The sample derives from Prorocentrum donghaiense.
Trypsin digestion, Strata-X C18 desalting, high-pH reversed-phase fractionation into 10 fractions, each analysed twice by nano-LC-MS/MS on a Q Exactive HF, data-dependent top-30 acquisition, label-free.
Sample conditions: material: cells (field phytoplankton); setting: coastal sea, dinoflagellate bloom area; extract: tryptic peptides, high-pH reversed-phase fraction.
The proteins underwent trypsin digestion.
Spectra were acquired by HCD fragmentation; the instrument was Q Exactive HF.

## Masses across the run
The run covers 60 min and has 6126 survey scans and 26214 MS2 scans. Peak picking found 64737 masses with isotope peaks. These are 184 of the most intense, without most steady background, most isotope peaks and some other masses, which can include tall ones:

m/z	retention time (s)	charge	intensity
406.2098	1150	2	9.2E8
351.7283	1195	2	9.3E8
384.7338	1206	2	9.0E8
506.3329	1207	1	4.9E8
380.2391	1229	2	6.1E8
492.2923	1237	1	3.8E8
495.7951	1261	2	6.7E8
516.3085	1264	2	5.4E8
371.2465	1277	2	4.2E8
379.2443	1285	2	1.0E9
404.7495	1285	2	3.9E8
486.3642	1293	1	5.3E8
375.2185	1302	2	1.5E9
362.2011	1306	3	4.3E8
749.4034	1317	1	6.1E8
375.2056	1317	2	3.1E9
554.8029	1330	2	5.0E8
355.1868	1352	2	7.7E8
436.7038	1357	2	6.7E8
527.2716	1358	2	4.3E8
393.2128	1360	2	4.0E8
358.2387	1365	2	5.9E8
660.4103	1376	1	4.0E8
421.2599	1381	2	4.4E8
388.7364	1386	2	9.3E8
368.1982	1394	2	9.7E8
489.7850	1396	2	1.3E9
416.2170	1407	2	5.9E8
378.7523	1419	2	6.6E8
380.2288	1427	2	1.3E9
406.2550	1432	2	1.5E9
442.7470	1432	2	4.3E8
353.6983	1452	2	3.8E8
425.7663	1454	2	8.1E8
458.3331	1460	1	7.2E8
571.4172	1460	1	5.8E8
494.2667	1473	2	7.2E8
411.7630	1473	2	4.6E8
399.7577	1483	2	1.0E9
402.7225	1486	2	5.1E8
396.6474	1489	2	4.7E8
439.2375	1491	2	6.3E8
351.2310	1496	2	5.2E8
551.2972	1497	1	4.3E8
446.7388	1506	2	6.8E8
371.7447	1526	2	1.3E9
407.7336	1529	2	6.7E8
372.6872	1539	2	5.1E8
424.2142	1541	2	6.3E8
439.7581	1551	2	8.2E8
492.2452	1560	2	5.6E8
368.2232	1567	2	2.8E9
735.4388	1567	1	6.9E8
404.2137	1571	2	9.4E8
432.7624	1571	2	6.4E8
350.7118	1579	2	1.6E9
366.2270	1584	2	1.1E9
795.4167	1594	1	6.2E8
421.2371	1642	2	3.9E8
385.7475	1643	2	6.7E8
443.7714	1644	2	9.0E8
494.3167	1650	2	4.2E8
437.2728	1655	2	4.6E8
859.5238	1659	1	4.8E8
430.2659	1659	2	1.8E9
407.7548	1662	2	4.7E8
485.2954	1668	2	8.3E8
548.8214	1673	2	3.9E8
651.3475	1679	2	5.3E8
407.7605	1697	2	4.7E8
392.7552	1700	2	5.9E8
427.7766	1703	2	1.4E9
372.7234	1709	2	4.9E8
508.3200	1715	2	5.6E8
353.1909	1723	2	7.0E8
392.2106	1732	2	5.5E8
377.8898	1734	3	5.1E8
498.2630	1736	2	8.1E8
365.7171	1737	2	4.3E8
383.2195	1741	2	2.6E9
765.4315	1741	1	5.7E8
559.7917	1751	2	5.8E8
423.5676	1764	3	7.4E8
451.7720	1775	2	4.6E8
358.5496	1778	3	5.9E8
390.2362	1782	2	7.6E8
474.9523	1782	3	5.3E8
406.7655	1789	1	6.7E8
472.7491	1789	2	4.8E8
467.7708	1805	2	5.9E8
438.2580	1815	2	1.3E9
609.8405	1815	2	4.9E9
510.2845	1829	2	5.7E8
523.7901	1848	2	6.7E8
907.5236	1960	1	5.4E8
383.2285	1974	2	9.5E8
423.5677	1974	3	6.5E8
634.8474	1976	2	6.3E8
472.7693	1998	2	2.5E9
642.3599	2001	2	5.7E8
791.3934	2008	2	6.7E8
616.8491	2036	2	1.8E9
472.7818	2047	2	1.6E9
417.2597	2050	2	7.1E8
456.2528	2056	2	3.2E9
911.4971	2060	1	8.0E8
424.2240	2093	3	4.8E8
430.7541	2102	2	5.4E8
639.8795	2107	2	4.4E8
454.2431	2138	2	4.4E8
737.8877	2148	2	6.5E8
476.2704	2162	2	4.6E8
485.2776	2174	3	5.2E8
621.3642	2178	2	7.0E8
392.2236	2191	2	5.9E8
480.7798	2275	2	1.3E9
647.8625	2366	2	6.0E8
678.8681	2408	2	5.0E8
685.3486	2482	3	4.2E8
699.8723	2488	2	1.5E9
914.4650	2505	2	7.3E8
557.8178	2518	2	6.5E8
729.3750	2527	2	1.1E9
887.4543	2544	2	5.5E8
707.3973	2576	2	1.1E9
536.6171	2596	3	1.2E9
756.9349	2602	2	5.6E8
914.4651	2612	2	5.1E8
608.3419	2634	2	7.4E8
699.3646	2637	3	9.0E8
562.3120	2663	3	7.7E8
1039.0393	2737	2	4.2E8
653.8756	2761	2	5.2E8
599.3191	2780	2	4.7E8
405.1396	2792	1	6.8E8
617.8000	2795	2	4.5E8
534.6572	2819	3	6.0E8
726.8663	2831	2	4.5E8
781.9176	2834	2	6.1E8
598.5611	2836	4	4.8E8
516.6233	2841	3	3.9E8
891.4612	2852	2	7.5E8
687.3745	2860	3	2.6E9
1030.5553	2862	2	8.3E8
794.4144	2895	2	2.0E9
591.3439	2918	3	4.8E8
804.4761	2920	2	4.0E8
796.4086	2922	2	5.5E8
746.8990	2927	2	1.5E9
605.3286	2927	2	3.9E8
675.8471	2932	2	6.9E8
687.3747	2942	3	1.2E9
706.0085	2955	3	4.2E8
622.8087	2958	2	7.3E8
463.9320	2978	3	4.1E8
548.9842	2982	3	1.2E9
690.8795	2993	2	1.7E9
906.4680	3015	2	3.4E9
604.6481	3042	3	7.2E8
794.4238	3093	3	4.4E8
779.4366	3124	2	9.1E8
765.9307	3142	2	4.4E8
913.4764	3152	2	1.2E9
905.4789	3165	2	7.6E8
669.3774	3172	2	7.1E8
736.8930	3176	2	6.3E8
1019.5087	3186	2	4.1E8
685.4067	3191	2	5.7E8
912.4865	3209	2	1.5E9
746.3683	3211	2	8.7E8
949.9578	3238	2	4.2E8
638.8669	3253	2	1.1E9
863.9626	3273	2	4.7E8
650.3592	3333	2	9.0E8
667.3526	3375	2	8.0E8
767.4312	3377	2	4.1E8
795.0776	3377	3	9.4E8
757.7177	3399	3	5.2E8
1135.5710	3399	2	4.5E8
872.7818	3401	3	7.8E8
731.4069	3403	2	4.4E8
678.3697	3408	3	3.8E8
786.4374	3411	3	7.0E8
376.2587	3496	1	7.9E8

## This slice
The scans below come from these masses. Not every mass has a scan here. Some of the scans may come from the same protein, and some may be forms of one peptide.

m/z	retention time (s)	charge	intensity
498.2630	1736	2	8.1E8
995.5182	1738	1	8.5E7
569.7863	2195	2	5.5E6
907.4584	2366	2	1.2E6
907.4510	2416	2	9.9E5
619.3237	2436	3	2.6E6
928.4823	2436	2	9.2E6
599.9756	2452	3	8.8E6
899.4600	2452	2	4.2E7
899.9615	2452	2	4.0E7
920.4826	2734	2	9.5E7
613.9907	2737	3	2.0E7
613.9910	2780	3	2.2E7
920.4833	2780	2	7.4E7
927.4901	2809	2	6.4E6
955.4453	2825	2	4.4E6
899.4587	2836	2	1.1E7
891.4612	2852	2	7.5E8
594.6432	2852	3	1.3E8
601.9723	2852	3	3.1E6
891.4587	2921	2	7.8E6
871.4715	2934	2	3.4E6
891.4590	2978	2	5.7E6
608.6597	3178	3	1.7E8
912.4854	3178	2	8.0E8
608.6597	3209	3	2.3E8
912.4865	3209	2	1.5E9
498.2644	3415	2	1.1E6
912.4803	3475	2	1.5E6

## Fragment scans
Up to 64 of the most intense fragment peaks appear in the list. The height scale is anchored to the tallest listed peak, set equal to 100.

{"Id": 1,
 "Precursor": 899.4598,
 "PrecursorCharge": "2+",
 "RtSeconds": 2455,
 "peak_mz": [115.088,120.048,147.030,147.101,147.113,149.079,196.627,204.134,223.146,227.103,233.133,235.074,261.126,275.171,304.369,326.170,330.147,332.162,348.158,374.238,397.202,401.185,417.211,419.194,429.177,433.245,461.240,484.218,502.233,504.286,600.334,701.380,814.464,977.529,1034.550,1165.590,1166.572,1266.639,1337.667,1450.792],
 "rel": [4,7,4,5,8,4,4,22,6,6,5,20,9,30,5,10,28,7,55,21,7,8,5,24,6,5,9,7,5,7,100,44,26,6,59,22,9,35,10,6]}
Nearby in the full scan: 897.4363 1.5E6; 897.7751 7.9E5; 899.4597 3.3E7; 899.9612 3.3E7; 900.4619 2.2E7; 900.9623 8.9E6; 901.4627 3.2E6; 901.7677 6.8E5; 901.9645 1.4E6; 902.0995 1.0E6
Fragment ions: 147.113 y1; 204.134 y2; 227.103 int PE; 233.133 int M(+15.99)L-CO; 235.074 int SM(+15.99); 261.126 int M(+15.99)L; 275.171 y3; 326.170 int PEV; 330.147 b3-H2O; 332.162 int M(+15.99)LA; 348.158 b3; 374.238 y4; 419.194 int SM(+15.99)LA; 433.245 a4; 461.240 b4; 600.334 y6; 701.380 y7; 814.464 y8; 977.529 y9; 1034.550 y10; 1165.590 y11; 1266.639 y12; 1337.667 y13
Plausible peptides:
1) ISM(+15.99)LATMGYITPEVAGK [0.99]

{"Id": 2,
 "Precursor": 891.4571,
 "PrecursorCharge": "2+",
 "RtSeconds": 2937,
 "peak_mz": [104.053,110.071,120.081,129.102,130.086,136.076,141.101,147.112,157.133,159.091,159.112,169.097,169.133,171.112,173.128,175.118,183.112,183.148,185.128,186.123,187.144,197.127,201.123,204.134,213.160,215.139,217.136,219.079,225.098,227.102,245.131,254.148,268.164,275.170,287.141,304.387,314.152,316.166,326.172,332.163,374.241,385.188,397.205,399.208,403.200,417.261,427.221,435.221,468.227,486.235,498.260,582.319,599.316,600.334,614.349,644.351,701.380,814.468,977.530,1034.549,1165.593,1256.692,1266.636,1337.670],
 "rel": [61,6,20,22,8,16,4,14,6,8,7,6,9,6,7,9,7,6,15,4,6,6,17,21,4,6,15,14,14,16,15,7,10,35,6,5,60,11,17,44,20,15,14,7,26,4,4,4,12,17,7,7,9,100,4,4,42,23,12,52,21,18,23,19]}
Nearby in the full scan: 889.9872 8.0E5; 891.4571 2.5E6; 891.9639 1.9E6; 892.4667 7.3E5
Relative to scan 1, the neutral mass is about 16.01 Da lighter. Shared peaks include that scan's y6, y7, y8, y9, y10, y11, y12 and y13.
Fragment ions: 104.053 imm M; 129.102 y1-H2O; 130.086 y1-NH3; 136.076 imm Y; 147.112 y1; 157.133 int LA-CO; 171.112 int VA; 173.128 a2; 183.112 b2-H2O; 185.128 int LA; 186.123 y2-H2O; 187.144 int IT-CO; 197.127 int IT-H2O; 201.123 b2; 204.134 y2; 215.139 int IT; 217.136 int ML-CO; 219.079 int SM; 227.102 int PE; 245.131 int ML; 275.170 y3; 314.152 b3-H2O; 316.166 int MLA; 326.172 int PEV; 332.163 b3; 374.241 y4; 397.205 int PEVA; 403.200 int SMLA; 427.221 int TPEV; 435.221 int GYIT; 582.319 y6-H2O; 599.316 b6-H2O; 600.334 y6; 701.380 y7; 814.468 y8; 977.530 y9; 1034.549 y10; 1165.593 y11; 1266.636 y12; 1337.670 y13
Plausible peptides:
1) ISMLATMGYITPEVAGK [0.90]

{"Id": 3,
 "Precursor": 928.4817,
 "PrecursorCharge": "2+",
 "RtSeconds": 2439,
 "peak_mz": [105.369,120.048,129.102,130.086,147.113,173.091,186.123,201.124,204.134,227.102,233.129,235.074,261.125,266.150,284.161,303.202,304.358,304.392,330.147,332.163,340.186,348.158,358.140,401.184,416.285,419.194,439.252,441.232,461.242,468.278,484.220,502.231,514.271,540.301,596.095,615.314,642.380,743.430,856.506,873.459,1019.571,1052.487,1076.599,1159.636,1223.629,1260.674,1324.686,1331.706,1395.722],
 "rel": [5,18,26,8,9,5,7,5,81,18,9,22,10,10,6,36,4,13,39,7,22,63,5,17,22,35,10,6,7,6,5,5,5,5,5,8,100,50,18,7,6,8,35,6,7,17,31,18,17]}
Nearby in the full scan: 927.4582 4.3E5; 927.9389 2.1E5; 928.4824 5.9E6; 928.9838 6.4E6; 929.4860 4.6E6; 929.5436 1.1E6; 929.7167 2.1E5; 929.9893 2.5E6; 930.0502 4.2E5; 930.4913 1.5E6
Fragment ions: 129.102 y1-H2O; 130.086 y1-NH3; 147.113 y1; 173.091 int AT; 186.123 y2-H2O; 201.124 b2; 204.134 y2; 227.102 int PE; 235.074 int SM(+15.99); 261.125 int M(+15.99)L; 284.161 b3-CH4SO; 303.202 y3; 330.147 b3-H2O; 332.163 int M(+15.99)LA; 340.186 int PEL; 348.158 b3; 416.285 y4; 419.194 int SM(+15.99)LA; 439.252 int PELV; 441.232 int ITPE; 461.242 b4; 468.278 b5-CH4SO; 514.271 b5-H2O; 615.314 b6-H2O; 642.380 y6; 743.430 y7; 856.506 y8; 1019.571 y9; 1076.599 y10; 1159.636 y11-CH4SO; 1223.629 y11; 1260.674 y12-CH4SO; 1324.686 y12; 1395.722 y13
Plausible peptides:
1) ISM(+15.99)LATM(+15.99)GYITPELVGK [0.99]

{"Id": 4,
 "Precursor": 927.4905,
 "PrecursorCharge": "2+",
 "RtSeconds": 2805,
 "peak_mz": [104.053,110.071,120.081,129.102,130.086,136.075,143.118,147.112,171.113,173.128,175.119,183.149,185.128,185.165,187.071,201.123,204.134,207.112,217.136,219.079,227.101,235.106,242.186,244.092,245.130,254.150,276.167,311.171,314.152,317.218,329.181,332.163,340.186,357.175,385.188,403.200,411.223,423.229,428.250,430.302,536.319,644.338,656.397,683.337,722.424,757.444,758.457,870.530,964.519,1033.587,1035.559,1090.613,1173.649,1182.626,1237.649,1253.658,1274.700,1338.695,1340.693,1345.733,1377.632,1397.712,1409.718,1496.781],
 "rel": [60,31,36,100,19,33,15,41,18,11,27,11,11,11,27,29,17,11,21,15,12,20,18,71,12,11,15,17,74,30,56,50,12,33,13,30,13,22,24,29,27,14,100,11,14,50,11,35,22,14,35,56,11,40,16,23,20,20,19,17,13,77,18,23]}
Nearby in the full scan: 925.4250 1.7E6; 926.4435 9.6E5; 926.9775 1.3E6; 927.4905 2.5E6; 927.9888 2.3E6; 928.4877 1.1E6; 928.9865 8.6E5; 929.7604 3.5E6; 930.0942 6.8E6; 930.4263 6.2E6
Fragment ions: no ion series assigned
Plausible peptides: none found

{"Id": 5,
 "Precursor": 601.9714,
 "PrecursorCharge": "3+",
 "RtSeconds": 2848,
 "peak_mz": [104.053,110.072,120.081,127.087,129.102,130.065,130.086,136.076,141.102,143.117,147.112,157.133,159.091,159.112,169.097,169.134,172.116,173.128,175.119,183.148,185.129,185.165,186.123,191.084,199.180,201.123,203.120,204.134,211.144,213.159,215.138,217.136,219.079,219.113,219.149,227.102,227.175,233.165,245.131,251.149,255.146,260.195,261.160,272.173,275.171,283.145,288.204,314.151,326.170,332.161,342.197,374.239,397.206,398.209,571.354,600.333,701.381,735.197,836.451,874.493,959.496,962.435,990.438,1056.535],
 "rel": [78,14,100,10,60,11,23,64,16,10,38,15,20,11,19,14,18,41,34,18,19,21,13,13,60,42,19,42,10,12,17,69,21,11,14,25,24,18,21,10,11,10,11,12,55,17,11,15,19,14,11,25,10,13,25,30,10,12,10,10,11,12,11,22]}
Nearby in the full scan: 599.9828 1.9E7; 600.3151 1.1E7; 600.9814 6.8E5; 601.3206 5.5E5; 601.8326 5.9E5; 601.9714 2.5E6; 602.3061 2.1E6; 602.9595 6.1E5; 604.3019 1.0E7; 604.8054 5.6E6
Fragment ions: no ion series assigned
Plausible peptides: not identified

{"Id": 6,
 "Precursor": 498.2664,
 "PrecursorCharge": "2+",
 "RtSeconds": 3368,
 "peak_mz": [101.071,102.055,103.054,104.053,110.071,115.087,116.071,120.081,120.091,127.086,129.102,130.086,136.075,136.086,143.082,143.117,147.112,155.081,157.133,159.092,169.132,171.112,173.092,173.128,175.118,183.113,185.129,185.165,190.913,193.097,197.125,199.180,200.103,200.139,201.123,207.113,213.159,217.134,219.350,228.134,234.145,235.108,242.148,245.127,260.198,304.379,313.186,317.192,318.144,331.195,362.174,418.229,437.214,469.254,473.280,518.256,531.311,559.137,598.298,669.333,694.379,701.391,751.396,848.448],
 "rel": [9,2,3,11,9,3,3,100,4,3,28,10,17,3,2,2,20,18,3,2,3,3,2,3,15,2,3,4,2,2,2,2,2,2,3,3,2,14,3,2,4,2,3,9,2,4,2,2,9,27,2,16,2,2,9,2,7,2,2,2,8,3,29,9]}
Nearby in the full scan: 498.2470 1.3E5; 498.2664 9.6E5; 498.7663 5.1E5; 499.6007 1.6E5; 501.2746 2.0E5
Fragment ions: 120.081 imm F; 127.086 int PG-CO; 129.102 y1-H2O; 130.086 y1-NH3; 136.075 imm Y; 147.112 y1; 155.081 int PG; 173.128 int LS-CO; 183.113 int LS-H2O; 201.123 int LS; 217.134 a2; 234.145 y2; 245.127 b2; 313.186 y3-H2O; 318.144 int PGY; 331.195 y3; 418.229 y4; 518.256 int PGYLS; 531.311 y5; 694.379 y6; 751.396 y7; 848.448 y8
Plausible peptides:
1) FPGYLSPSK [0.90]

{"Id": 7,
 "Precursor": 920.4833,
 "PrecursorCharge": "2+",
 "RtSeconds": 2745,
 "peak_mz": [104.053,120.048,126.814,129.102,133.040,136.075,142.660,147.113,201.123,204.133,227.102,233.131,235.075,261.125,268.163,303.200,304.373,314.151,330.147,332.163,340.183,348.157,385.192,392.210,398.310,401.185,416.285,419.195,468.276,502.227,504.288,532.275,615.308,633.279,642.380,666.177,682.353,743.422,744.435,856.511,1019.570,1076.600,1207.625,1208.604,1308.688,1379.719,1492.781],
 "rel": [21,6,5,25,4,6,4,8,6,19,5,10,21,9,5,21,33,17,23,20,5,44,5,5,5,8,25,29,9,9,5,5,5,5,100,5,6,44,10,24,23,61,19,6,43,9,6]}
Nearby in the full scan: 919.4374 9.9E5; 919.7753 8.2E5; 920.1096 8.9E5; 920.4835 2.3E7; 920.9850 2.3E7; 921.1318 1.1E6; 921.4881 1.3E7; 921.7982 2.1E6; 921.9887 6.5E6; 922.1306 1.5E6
Compared with scan 3, the neutral mass is about 16.00 Da lighter. The peaks in common include that scan's y2, y3, y4, y6, y7, y8, y9 and y10. Moved by the same mass: scan 3's y11 to 1207.625, y12 to 1308.688, y13 to 1379.719.
Fragment ions: 104.053 imm M; 129.102 y1-H2O; 136.075 imm Y; 147.113 y1; 201.123 b2; 204.133 y2; 227.102 int PE; 233.131 int M(+15.99)L-CO; 235.075 int SM(+15.99); 261.125 int M(+15.99)L; 303.200 y3; 330.147 b3-H2O; 332.163 int M(+15.99)LA; 340.183 int PEL; 348.157 b3; 416.285 y4; 419.195 int SM(+15.99)LA; 468.276 b5-CH4SO; 532.275 b5; 615.308 b6-H2O; 642.380 y6; 743.422 y7; 856.511 y8; 1019.570 y9; 1076.600 y10; 1207.625 y11; 1308.688 y12; 1379.719 y13; 1492.781 y14
Plausible peptides:
1) ISM(+15.99)LATMGYITPELVGK [0.99]

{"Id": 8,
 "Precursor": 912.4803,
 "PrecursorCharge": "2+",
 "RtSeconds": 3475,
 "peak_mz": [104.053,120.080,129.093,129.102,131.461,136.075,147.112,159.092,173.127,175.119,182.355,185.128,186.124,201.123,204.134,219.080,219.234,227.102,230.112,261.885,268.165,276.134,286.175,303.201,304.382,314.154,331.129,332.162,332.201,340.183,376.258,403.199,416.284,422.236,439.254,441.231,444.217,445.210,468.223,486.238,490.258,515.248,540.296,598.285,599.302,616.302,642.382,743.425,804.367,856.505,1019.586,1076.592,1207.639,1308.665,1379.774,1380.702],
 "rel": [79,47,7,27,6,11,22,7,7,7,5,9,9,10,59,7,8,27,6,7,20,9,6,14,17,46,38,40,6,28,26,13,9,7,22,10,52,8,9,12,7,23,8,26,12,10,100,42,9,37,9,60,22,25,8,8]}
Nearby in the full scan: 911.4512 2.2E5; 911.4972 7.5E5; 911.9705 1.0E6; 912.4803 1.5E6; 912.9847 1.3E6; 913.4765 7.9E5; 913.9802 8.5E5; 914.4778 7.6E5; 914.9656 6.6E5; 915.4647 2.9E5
Relative to scan 7, the neutral mass is about 16.01 Da lighter. Shared peaks include that scan's y3, y4, y6, y7, y8, y10, y11 and y12.
Fragment ions: 104.053 imm M; 129.102 y1-H2O; 136.075 imm Y; 147.112 y1; 173.127 a2; 185.128 int LA; 186.124 y2-H2O; 201.123 b2; 204.134 y2; 219.080 int SM; 227.102 int PE; 286.175 y3-NH3; 303.201 y3; 314.154 b3-H2O; 332.162 b3; 340.183 int PEL; 403.199 int SMLA; 416.284 y4; 439.254 int PELV; 441.231 int ITPE; 642.382 y6; 743.425 y7; 856.505 y8; 1076.592 y10; 1207.639 y11; 1308.665 y12
Plausible peptides:
1) ISMLATMGYITPELVGK [0.90]

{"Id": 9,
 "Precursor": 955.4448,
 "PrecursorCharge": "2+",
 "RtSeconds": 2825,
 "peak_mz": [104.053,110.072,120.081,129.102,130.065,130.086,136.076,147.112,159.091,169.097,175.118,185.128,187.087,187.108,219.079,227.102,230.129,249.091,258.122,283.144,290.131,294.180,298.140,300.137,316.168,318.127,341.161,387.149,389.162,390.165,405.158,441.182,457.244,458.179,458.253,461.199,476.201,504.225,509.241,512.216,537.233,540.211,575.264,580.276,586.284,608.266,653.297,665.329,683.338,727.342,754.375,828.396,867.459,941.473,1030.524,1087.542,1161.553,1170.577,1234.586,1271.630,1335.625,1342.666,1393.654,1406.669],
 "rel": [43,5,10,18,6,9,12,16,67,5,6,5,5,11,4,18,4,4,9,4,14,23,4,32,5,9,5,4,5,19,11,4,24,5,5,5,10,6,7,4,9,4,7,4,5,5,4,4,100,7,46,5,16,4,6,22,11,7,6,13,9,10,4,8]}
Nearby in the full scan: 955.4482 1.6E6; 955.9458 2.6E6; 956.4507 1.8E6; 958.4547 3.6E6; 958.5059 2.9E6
Fragment ions: 104.053 imm M; 120.081 imm F; 129.102 y1-H2O; 130.086 y1-NH3; 136.076 imm Y; 147.112 y1; 159.091 imm W; 219.079 int AM(+15.99); 227.102 int PE; 230.129 int WA-CO; 258.122 int WA; 294.180 y2; 300.137 b3-H2O; 390.165 int PEY; 405.158 int AM(+15.99)W; 457.244 y3; 504.225 b4; 537.233 int PEYF; 575.264 b5; 586.284 y4; 665.329 y5-H2O; 683.338 y5; 1234.586 y10; 1335.625 y11; 1406.669 y12
Plausible peptides:
1) VAM(+15.99)WATMGYISPEYFK [0.95]

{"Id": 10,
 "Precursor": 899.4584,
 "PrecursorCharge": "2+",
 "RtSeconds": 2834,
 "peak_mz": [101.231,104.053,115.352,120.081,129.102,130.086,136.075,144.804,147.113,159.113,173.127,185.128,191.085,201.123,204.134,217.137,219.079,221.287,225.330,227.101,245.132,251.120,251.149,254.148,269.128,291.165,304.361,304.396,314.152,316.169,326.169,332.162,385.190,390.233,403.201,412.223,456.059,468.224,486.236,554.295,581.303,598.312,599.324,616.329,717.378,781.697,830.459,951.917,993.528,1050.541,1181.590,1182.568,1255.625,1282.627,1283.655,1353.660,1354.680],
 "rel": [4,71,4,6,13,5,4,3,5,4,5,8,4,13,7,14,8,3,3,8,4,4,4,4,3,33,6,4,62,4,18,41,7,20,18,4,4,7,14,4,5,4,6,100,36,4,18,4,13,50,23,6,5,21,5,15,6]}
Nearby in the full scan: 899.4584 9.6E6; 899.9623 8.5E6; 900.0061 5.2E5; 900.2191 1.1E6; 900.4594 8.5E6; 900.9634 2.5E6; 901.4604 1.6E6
Fragment ions: no ion series assigned
Plausible peptides: unknown

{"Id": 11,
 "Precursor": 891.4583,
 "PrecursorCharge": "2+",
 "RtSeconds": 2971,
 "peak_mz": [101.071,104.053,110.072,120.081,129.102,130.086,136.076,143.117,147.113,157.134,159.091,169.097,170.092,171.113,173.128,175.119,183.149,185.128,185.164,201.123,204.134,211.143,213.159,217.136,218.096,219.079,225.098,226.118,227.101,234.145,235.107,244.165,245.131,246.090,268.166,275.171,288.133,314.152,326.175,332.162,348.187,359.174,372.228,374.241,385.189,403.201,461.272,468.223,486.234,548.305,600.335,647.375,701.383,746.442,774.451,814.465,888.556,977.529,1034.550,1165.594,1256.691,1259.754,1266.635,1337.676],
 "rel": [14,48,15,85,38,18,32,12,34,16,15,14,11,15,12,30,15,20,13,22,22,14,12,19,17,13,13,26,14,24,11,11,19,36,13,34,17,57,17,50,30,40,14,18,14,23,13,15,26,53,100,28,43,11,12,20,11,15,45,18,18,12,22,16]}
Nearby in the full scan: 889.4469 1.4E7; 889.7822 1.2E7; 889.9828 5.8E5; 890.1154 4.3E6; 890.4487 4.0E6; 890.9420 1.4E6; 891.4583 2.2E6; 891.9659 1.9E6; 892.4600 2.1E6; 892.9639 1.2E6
The same precursor as scan 2. Shared peaks include scan 2's y6, y7, y8, y9, y10, y11, y12 and y13.
Fragment ions: 104.053 imm M; 129.102 y1-H2O; 130.086 y1-NH3; 136.076 imm Y; 143.117 int VA-CO; 147.113 y1; 157.134 int LA-CO; 171.113 int VA; 173.128 a2; 185.128 int LA; 201.123 b2; 204.134 y2; 217.136 int ML-CO; 219.079 int SM; 227.101 int PE; 245.131 int ML; 275.171 y3; 314.152 b3-H2O; 332.162 b3; 374.241 y4; 403.201 int SMLA; 600.335 y6; 701.383 y7; 814.465 y8; 977.529 y9; 1034.550 y10; 1165.594 y11; 1266.635 y12; 1337.676 y13
Plausible peptides:
1) ISMLATMGYITPEVAGK [0.99]

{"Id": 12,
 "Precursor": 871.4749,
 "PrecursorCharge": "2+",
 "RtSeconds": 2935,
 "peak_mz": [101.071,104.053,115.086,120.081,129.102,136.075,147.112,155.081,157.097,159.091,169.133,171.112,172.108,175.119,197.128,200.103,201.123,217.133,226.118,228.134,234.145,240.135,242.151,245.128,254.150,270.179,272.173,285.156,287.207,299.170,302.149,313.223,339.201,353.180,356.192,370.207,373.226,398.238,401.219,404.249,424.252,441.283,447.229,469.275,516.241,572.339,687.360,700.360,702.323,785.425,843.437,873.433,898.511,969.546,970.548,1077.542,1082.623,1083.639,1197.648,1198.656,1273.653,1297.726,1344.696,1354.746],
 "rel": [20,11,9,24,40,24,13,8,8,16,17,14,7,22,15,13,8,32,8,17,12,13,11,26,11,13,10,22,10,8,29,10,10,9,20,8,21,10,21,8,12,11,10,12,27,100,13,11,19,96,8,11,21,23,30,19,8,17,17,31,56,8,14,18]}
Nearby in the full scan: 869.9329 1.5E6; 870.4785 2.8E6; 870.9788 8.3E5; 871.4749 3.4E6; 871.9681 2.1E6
Fragment ions: 101.071 imm Q; 120.081 imm F; 129.102 y1-H2O; 147.112 y1; 159.091 imm W; 171.112 b2; 226.118 int PAG; 234.145 y2; 242.151 int AGL; 254.150 int PVG; 270.179 b3; 285.156 int GVQ; 299.170 int VQA; 339.201 int PAGL; 356.192 int GVQA; 398.238 b4; 401.219 int PVGF; 404.249 y4; 441.283 a5; 469.275 b5; 572.339 y6; 687.360 y7; 702.323 int PVGFWD; 1077.542 y10; 1273.653 y12; 1344.696 y13
Plausible peptides:
1) LGVQAPVGFWDPAGLSK [0.90]

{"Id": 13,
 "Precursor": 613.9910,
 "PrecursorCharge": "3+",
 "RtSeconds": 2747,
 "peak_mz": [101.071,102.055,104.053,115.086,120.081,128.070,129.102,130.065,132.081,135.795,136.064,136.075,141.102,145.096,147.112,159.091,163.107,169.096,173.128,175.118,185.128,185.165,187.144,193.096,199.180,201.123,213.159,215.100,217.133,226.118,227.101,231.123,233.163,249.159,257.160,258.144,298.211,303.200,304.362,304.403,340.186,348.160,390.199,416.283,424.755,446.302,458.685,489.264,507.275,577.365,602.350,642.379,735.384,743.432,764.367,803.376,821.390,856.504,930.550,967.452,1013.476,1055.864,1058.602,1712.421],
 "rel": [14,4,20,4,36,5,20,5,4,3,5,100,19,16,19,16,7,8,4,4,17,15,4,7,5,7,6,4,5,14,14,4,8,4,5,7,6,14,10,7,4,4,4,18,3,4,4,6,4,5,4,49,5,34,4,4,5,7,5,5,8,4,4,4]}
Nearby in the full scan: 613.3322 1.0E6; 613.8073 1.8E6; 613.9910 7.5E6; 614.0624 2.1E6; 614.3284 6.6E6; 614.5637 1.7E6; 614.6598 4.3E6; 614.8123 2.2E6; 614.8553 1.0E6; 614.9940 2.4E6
Same neutral mass as scan 7, in a different charge state and at about the same time. The peaks in common include scan 7's b2, b3, y1, y3, y4, y6, y7 and y8.
Fragment ions: 102.055 imm E; 104.053 imm M; 129.102 y1-H2O; 136.075 imm Y; 147.112 y1; 173.128 a2; 185.128 int LA; 185.165 int LV-CO; 201.123 b2; 213.159 int LV; 227.101 int PE; 303.200 y3; 340.186 int PEL; 348.160 b3; 416.283 y4; 642.379 y6; 743.432 y7; 764.367 b7; 803.376 b8-H2O; 821.390 b8; 856.504 y8; 1058.602 y10-H2O
Plausible peptides:
1) ISM(+15.99)LATMGYITPELVGK [0.85]
2) ISMLATM(+15.99)GYITPELVGK [0.15]
Localization is not certain.

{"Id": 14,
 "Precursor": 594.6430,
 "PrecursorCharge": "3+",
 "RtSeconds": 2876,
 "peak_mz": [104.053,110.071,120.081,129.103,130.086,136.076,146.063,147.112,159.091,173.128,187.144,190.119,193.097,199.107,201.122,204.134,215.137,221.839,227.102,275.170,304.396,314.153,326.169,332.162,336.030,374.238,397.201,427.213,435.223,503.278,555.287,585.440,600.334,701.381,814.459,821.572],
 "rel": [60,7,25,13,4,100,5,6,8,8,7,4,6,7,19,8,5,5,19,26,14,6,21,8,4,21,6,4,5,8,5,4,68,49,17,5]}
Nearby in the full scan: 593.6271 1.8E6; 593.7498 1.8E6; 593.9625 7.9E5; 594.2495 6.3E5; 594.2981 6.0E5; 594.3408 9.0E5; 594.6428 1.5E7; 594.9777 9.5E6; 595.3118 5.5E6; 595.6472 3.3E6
Same neutral mass as scan 11, at another charge, but 2 min earlier. Recurring here: scan 11's b3, y1, y2, y3, y4, y6, y7 and y8.
Fragment ions: 104.053 imm M; 129.103 y1-H2O; 130.086 y1-NH3; 136.076 imm Y; 147.112 y1; 173.128 a2; 187.144 int IT-CO; 199.107 int TP; 201.122 b2; 204.134 y2; 215.137 int IT; 227.102 int PE; 275.170 y3; 314.153 b3-H2O; 326.169 int PEV; 332.162 b3; 374.238 y4; 435.223 int GYIT; 503.278 y5; 600.334 y6; 701.381 y7; 814.459 y8
Plausible peptides:
1) ISMLATMGYITPEVAGK [0.99]

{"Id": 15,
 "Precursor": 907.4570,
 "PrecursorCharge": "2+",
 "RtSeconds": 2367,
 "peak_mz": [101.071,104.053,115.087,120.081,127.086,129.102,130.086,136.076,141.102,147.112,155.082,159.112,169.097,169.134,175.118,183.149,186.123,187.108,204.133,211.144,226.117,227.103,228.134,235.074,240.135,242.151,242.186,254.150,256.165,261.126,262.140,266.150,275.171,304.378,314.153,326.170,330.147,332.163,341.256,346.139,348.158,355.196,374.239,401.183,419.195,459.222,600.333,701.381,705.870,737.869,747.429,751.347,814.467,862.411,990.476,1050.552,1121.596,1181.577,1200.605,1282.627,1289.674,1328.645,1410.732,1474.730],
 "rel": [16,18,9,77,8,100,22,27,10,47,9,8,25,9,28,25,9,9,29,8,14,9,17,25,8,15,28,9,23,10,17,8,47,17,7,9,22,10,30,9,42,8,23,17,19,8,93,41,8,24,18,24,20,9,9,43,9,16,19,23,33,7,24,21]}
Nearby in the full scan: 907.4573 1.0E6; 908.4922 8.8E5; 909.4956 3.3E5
Against scan 1, the neutral mass is about 15.99 Da heavier. Recurring here: scan 1's b3, y1, y2, y3, y4, y6, y7 and y8. Moved by the same mass: scan 1's y11 to 1181.577, y12 to 1282.627.
Fragment ions: 104.053 imm M; 129.102 y1-H2O; 130.086 y1-NH3; 136.076 imm Y; 147.112 y1; 186.123 y2-H2O; 187.108 y2-NH3; 204.133 y2; 228.134 int VAG; 275.171 y3; 326.170 int PEV; 330.147 b3-H2O; 332.163 int M(+15.99)LA; 348.158 b3; 374.239 y4; 419.195 int SM(+15.99)LA; 600.333 y6; 701.381 y7; 814.467 y8; 1181.577 y11; 1282.627 y12; 1289.674 y13-CH4SO
Plausible peptides:
1) ISM(+15.99)LATM(+15.99)GYITPEVAGK [0.95]
2) ISM(+15.99)ALTM(+15.99)GYITPEVAGK [0.05]
The order of two neighbouring residues is in doubt.

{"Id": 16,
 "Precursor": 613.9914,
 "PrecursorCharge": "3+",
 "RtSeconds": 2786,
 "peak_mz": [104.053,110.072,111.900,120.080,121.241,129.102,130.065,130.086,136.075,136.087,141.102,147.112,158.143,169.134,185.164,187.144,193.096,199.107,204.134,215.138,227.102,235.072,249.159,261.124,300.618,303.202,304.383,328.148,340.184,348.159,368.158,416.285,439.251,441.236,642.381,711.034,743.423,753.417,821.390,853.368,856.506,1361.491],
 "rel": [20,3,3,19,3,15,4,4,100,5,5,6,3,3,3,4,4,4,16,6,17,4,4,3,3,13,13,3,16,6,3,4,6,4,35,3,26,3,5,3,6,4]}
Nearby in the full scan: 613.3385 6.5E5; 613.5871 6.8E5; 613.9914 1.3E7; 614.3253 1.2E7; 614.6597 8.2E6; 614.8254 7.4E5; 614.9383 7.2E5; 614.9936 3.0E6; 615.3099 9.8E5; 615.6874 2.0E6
Same neutral mass as scan 7, in a different charge state. Recurring here: scan 7's b3, y1, y2, y3, y4, y6, y7 and y8.
Fragment ions: 104.053 imm M; 129.102 y1-H2O; 130.086 y1-NH3; 136.075 imm Y; 147.112 y1; 187.144 int IT-CO; 199.107 int TP; 204.134 y2; 215.138 int IT; 227.102 int PE; 235.072 int SM(+15.99); 261.124 int M(+15.99)L; 303.202 y3; 328.148 int TPE; 340.184 int PEL; 348.159 b3; 416.285 y4; 439.251 int PELV; 441.236 int ITPE; 642.381 y6; 743.423 y7; 821.390 b8; 856.506 y8
Plausible peptides:
1) ISM(+15.99)LATMGYITPELVGK [0.90]
2) ISMLATM(+15.99)GYITPELVGK [0.05]
Localization is not certain.

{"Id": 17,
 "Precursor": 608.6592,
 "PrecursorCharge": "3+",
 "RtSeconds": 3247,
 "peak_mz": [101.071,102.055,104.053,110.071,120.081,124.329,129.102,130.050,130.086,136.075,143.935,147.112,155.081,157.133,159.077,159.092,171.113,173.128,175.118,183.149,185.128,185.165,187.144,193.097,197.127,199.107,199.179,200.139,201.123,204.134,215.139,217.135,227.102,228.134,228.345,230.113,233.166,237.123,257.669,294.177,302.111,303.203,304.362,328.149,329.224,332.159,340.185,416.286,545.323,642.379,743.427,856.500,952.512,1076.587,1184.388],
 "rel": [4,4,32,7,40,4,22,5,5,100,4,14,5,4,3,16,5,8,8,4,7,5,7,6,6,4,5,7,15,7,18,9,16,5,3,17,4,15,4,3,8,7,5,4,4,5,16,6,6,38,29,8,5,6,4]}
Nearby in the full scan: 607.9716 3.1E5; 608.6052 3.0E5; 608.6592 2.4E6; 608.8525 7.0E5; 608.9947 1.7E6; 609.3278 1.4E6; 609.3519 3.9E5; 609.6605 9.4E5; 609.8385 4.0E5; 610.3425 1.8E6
The same neutral mass as scan 8, in a different charge state, but 4 min earlier. Shared peaks include scan 8's y1, y2, y3, y4, y6, y7, y8 and y10.
Fragment ions: 102.055 imm E; 104.053 imm M; 129.102 y1-H2O; 130.086 y1-NH3; 136.075 imm Y; 147.112 y1; 157.133 int LA-CO; 171.113 int TP-CO; 173.128 a2; 185.128 int LA; 187.144 int IT-CO; 197.127 int IT-H2O; 199.107 int TP; 201.123 b2; 204.134 y2; 215.139 int IT; 227.102 int PE; 303.203 y3; 328.149 int TPE; 332.159 b3; 340.185 int PEL; 416.286 y4; 545.323 y5; 642.379 y6; 743.427 y7; 856.500 y8; 1076.587 y10
Plausible peptides:
1) ISMLATMGYITPELVGK [0.99]

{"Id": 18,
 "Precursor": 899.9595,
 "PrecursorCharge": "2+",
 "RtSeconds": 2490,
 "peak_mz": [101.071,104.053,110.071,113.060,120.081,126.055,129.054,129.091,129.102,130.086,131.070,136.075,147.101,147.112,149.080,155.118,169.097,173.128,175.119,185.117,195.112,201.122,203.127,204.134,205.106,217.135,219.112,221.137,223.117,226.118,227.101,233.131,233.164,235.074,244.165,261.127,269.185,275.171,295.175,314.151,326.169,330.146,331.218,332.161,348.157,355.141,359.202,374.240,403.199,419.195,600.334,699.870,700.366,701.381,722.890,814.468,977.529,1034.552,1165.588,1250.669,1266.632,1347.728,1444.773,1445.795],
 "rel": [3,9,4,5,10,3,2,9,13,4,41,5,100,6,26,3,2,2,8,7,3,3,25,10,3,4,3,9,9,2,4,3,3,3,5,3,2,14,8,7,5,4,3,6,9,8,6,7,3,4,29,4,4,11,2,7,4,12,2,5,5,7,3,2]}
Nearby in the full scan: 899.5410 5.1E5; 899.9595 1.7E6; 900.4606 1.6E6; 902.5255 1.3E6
Fragment ions: 104.053 imm M; 129.102 y1-H2O; 130.086 y1-NH3; 136.075 imm Y; 147.112 y1; 173.128 a2; 201.122 b2; 204.134 y2; 275.171 y3; 326.169 int PEV; 330.146 b3-H2O; 332.161 int M(+15.99)LA; 348.157 b3; 374.240 y4; 419.195 int SM(+15.99)LA; 600.334 y6; 700.366 b7-CH4SO; 701.381 y7; 814.468 y8; 977.529 y9; 1034.552 y10; 1165.588 y11; 1266.632 y12
Plausible peptides:
1) ISM(+15.99)LATMGYITPEVAGK at M+1 [0.98]

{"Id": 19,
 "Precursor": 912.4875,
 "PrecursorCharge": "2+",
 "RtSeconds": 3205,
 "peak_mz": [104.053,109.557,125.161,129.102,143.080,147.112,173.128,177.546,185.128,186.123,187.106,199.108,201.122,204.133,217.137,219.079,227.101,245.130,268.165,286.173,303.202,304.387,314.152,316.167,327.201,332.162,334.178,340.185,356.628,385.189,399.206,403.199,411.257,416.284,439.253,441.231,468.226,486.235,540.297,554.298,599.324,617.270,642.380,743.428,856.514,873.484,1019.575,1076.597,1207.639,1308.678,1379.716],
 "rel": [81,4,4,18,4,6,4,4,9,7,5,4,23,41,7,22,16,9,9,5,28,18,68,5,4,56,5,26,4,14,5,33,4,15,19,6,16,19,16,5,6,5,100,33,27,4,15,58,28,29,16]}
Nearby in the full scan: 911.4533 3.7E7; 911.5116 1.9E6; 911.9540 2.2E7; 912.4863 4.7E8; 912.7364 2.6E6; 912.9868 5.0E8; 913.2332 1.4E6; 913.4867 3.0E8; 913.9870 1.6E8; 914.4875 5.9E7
The same neutral mass as scan 17, at another charge. Recurring here: that scan's y1, y2, y3, y4, y6, y7, y8 and y10.
Fragment ions: 104.053 imm M; 129.102 y1-H2O; 147.112 y1; 173.128 a2; 185.128 int LA; 186.123 y2-H2O; 187.106 y2-NH3; 199.108 int TP; 201.122 b2; 204.133 y2; 217.137 int ML-CO; 219.079 int SM; 227.101 int PE; 245.130 int ML; 286.173 y3-NH3; 303.202 y3; 314.152 b3-H2O; 316.167 int MLA; 332.162 b3; 334.178 int GYI; 340.185 int PEL; 403.199 int SMLA; 416.284 y4; 439.253 int PELV; 441.231 int ITPE; 599.324 b6-H2O; 642.380 y6; 743.428 y7; 856.514 y8; 1019.575 y9; 1076.597 y10; 1207.639 y11; 1308.678 y12; 1379.716 y13
Plausible peptides:
1) ISMLATMGYITPELVGK [0.99]

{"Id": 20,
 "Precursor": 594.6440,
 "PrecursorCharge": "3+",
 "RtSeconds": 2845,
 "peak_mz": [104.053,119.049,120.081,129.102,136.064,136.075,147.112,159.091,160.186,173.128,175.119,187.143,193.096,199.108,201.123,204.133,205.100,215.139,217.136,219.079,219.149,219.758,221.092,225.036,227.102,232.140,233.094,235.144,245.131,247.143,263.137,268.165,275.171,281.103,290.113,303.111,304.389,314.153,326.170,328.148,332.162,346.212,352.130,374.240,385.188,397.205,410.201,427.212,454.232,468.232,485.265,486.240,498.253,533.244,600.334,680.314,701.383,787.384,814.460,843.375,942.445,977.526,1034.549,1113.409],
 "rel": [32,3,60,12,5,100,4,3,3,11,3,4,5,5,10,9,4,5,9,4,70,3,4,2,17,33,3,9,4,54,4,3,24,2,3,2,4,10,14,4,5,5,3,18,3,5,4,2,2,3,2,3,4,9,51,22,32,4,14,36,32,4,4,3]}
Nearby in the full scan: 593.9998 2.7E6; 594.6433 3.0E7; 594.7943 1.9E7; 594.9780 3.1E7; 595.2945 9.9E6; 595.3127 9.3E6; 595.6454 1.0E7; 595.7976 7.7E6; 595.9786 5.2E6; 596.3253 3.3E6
The same precursor as scan 14. The peaks in common include that scan's b3, y1, y2, y3, y4, y6, y7 and y8.
Fragment ions: 104.053 imm M; 129.102 y1-H2O; 136.075 imm Y; 147.112 y1; 173.128 a2; 187.143 int IT-CO; 193.096 int GY-CO; 199.108 int TP; 201.123 b2; 204.133 y2; 205.100 int TM-CO; 215.139 int IT; 217.136 int ML-CO; 219.079 int SM; 221.092 int GY; 227.102 int PE; 233.094 int TM; 245.131 int ML; 275.171 y3; 314.153 b3-H2O; 326.170 int PEV; 328.148 int TPE; 332.162 b3; 352.130 int MGY; 374.240 y4; 397.205 int PEVA; 454.232 int PEVAG; 485.265 y5-H2O; 600.334 y6; 701.383 y7; 787.384 b8-H2O; 814.460 y8; 977.526 y9; 1034.549 y10
Plausible peptides:
1) ISMLATMGYITPEVAGK [0.99]

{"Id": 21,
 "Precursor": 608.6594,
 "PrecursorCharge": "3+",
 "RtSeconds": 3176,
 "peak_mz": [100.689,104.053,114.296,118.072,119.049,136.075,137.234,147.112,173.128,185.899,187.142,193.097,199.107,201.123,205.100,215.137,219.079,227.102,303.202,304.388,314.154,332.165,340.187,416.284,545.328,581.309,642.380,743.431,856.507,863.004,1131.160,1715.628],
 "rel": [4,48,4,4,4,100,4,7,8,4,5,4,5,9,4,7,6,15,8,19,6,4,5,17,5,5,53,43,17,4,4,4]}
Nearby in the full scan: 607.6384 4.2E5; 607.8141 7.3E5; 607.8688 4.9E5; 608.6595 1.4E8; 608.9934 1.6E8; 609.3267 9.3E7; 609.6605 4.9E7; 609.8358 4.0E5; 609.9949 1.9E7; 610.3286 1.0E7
The same precursor as scan 17. The peaks in common include scan 17's b3, y1, y3, y4, y5, y6, y7 and y8.
Fragment ions: 104.053 imm M; 136.075 imm Y; 147.112 y1; 173.128 a2; 187.142 int IT-CO; 199.107 int TP; 201.123 b2; 215.137 int IT; 219.079 int SM; 227.102 int PE; 303.202 y3; 314.154 b3-H2O; 332.165 b3; 340.187 int PEL; 416.284 y4; 545.328 y5; 642.380 y6; 743.431 y7; 856.507 y8
Plausible peptides:
1) ISMLATMGYITPELVGK [0.99]

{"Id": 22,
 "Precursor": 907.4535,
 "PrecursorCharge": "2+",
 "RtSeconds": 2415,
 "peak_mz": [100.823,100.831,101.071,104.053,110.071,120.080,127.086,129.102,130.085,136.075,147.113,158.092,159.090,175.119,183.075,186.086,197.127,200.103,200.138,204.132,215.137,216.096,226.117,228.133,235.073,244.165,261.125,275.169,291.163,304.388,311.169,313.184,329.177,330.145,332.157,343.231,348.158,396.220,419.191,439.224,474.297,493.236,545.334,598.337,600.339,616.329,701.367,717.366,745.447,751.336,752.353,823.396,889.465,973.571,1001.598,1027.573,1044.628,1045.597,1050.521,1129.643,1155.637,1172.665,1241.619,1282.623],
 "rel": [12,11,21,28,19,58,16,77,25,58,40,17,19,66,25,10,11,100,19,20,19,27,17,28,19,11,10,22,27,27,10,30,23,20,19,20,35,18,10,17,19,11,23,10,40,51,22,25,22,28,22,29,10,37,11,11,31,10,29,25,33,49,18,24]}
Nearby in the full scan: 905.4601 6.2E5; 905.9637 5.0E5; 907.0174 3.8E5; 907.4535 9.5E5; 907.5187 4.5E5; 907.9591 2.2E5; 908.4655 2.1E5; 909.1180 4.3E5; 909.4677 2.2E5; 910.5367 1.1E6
Fragment ions: 104.053 imm M; 129.102 y1-H2O; 130.085 y1-NH3; 136.075 imm Y; 147.113 y1; 204.132 y2; 275.169 y3; 330.145 b3-H2O; 348.158 b3; 600.339 y6; 1282.623 y12
Plausible peptides:
1) ISM(+15.99)LATM(+15.99)GYITPEVAGK [0.25]
2) ISM(+15.99)LATMGYITP(+15.99)EVAGK [0.10]
3) anything else [0.65]
Localization is not certain.

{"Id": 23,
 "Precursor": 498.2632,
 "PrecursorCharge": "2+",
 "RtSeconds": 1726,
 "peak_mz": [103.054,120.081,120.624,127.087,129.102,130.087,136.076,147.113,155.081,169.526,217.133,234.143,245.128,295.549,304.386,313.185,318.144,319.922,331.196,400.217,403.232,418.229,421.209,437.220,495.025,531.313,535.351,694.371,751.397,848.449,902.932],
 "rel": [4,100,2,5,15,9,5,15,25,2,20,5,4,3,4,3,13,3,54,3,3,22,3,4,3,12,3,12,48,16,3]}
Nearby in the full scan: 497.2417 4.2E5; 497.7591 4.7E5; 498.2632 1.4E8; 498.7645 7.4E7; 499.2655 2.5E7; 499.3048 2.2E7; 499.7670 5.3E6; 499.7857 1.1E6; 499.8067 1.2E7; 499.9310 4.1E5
Same precursor as scan 6, but 27 min earlier. The peaks in common include scan 6's y1, y2, y3, y4, y5, y6, y7 and y8.
Fragment ions: 120.081 imm F; 127.087 int PG-CO; 129.102 y1-H2O; 130.087 y1-NH3; 136.076 imm Y; 147.113 y1; 155.081 int PG; 217.133 a2; 234.143 y2; 245.128 b2; 313.185 y3-H2O; 318.144 int PGY; 331.196 y3; 400.217 y4-H2O; 418.229 y4; 421.209 int GYLS; 531.313 y5; 694.371 y6; 751.397 y7; 848.449 y8
Plausible peptides:
1) FPGYLSPSK [0.99]

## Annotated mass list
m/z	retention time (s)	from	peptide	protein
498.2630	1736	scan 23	FPGYLSPSK	a variant or close relative of Uncharacterized protein (A0ABN9QZ43)
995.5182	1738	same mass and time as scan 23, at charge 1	FPGYLSPSK	a variant or close relative of Uncharacterized protein (A0ABN9QZ43)
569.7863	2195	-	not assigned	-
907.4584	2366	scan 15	ISM(+15.99)LATM(+15.99)GYITPEVAGK	a variant or close relative of Uncharacterized protein (A0ABN9QZ43)
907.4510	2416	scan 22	ISM(+15.99)LATM(+15.99)GYITPEVAGK (only a guess)	a variant or close relative of Uncharacterized protein (A0ABN9QZ43), if the peptide is right
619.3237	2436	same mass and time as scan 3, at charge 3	ISM(+15.99)LATM(+15.99)GYITPELVGK	a variant or close relative of Uncharacterized protein (A0ABN9QZ43)
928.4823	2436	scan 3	ISM(+15.99)LATM(+15.99)GYITPELVGK	a variant or close relative of Uncharacterized protein (A0ABN9QZ43)
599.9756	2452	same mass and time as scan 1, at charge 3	ISM(+15.99)LATMGYITPEVAGK	a variant or close relative of Uncharacterized protein (A0ABN9QZ43)
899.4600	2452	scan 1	ISM(+15.99)LATMGYITPEVAGK	a variant or close relative of Uncharacterized protein (A0ABN9QZ43)
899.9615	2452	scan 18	ISM(+15.99)LATMGYITPEVAGK at M+1	a variant or close relative of Uncharacterized protein (A0ABN9QZ43)
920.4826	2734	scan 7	ISM(+15.99)LATMGYITPELVGK	a variant or close relative of Uncharacterized protein (A0ABN9QZ43)
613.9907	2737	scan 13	ISM(+15.99)LATMGYITPELVGK (site uncertain)	a variant or close relative of Uncharacterized protein (A0ABN9QZ43)
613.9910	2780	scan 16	ISM(+15.99)LATMGYITPELVGK (site uncertain)	a variant or close relative of Uncharacterized protein (A0ABN9QZ43)
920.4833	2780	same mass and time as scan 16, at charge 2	ISM(+15.99)LATMGYITPELVGK (site uncertain)	a variant or close relative of Uncharacterized protein (A0ABN9QZ43)
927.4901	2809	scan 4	not assigned	-
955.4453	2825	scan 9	VAM(+15.99)WATMGYISPEYFK	a variant or close relative of Uncharacterized protein (A0ABN9QZ43)
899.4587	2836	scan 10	not assigned	-
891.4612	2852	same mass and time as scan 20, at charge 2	ISMLATMGYITPEVAGK	a variant or close relative of Uncharacterized protein (A0ABN9QZ43)
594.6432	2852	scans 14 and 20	ISMLATMGYITPEVAGK	a variant or close relative of Uncharacterized protein (A0ABN9QZ43)
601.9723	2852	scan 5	not assigned	-
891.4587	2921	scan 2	ISMLATMGYITPEVAGK	a variant or close relative of Uncharacterized protein (A0ABN9QZ43)
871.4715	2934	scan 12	LGVQAPVGFWDPAGLSK	a variant or close relative of Uncharacterized protein (A0ABN9QZ43)
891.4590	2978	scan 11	ISMLATMGYITPEVAGK	a variant or close relative of Uncharacterized protein (A0ABN9QZ43)
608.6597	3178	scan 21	ISMLATMGYITPELVGK	a variant or close relative of Uncharacterized protein (A0ABN9QZ43)
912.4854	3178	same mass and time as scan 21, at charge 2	ISMLATMGYITPELVGK	a variant or close relative of Uncharacterized protein (A0ABN9QZ43)
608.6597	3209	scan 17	ISMLATMGYITPELVGK	a variant or close relative of Uncharacterized protein (A0ABN9QZ43)
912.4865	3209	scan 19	ISMLATMGYITPELVGK	a variant or close relative of Uncharacterized protein (A0ABN9QZ43)
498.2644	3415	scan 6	FPGYLSPSK	a variant or close relative of Uncharacterized protein (A0ABN9QZ43)
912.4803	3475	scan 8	ISMLATMGYITPELVGK	a variant or close relative of Uncharacterized protein (A0ABN9QZ43)

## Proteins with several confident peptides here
- Scans 1, 2, 3, 6, 7, 8, 9, 11, 12, 13, 14, 15, 16, 17, 18, 19, 20, 21 and 23: 5 peptides of Uncharacterized protein (PCOR1329_LOCUS16203, A0ABN9QZ43, Prorocentrum cordatum) or of its close relatives. Scan 22 may belong here too.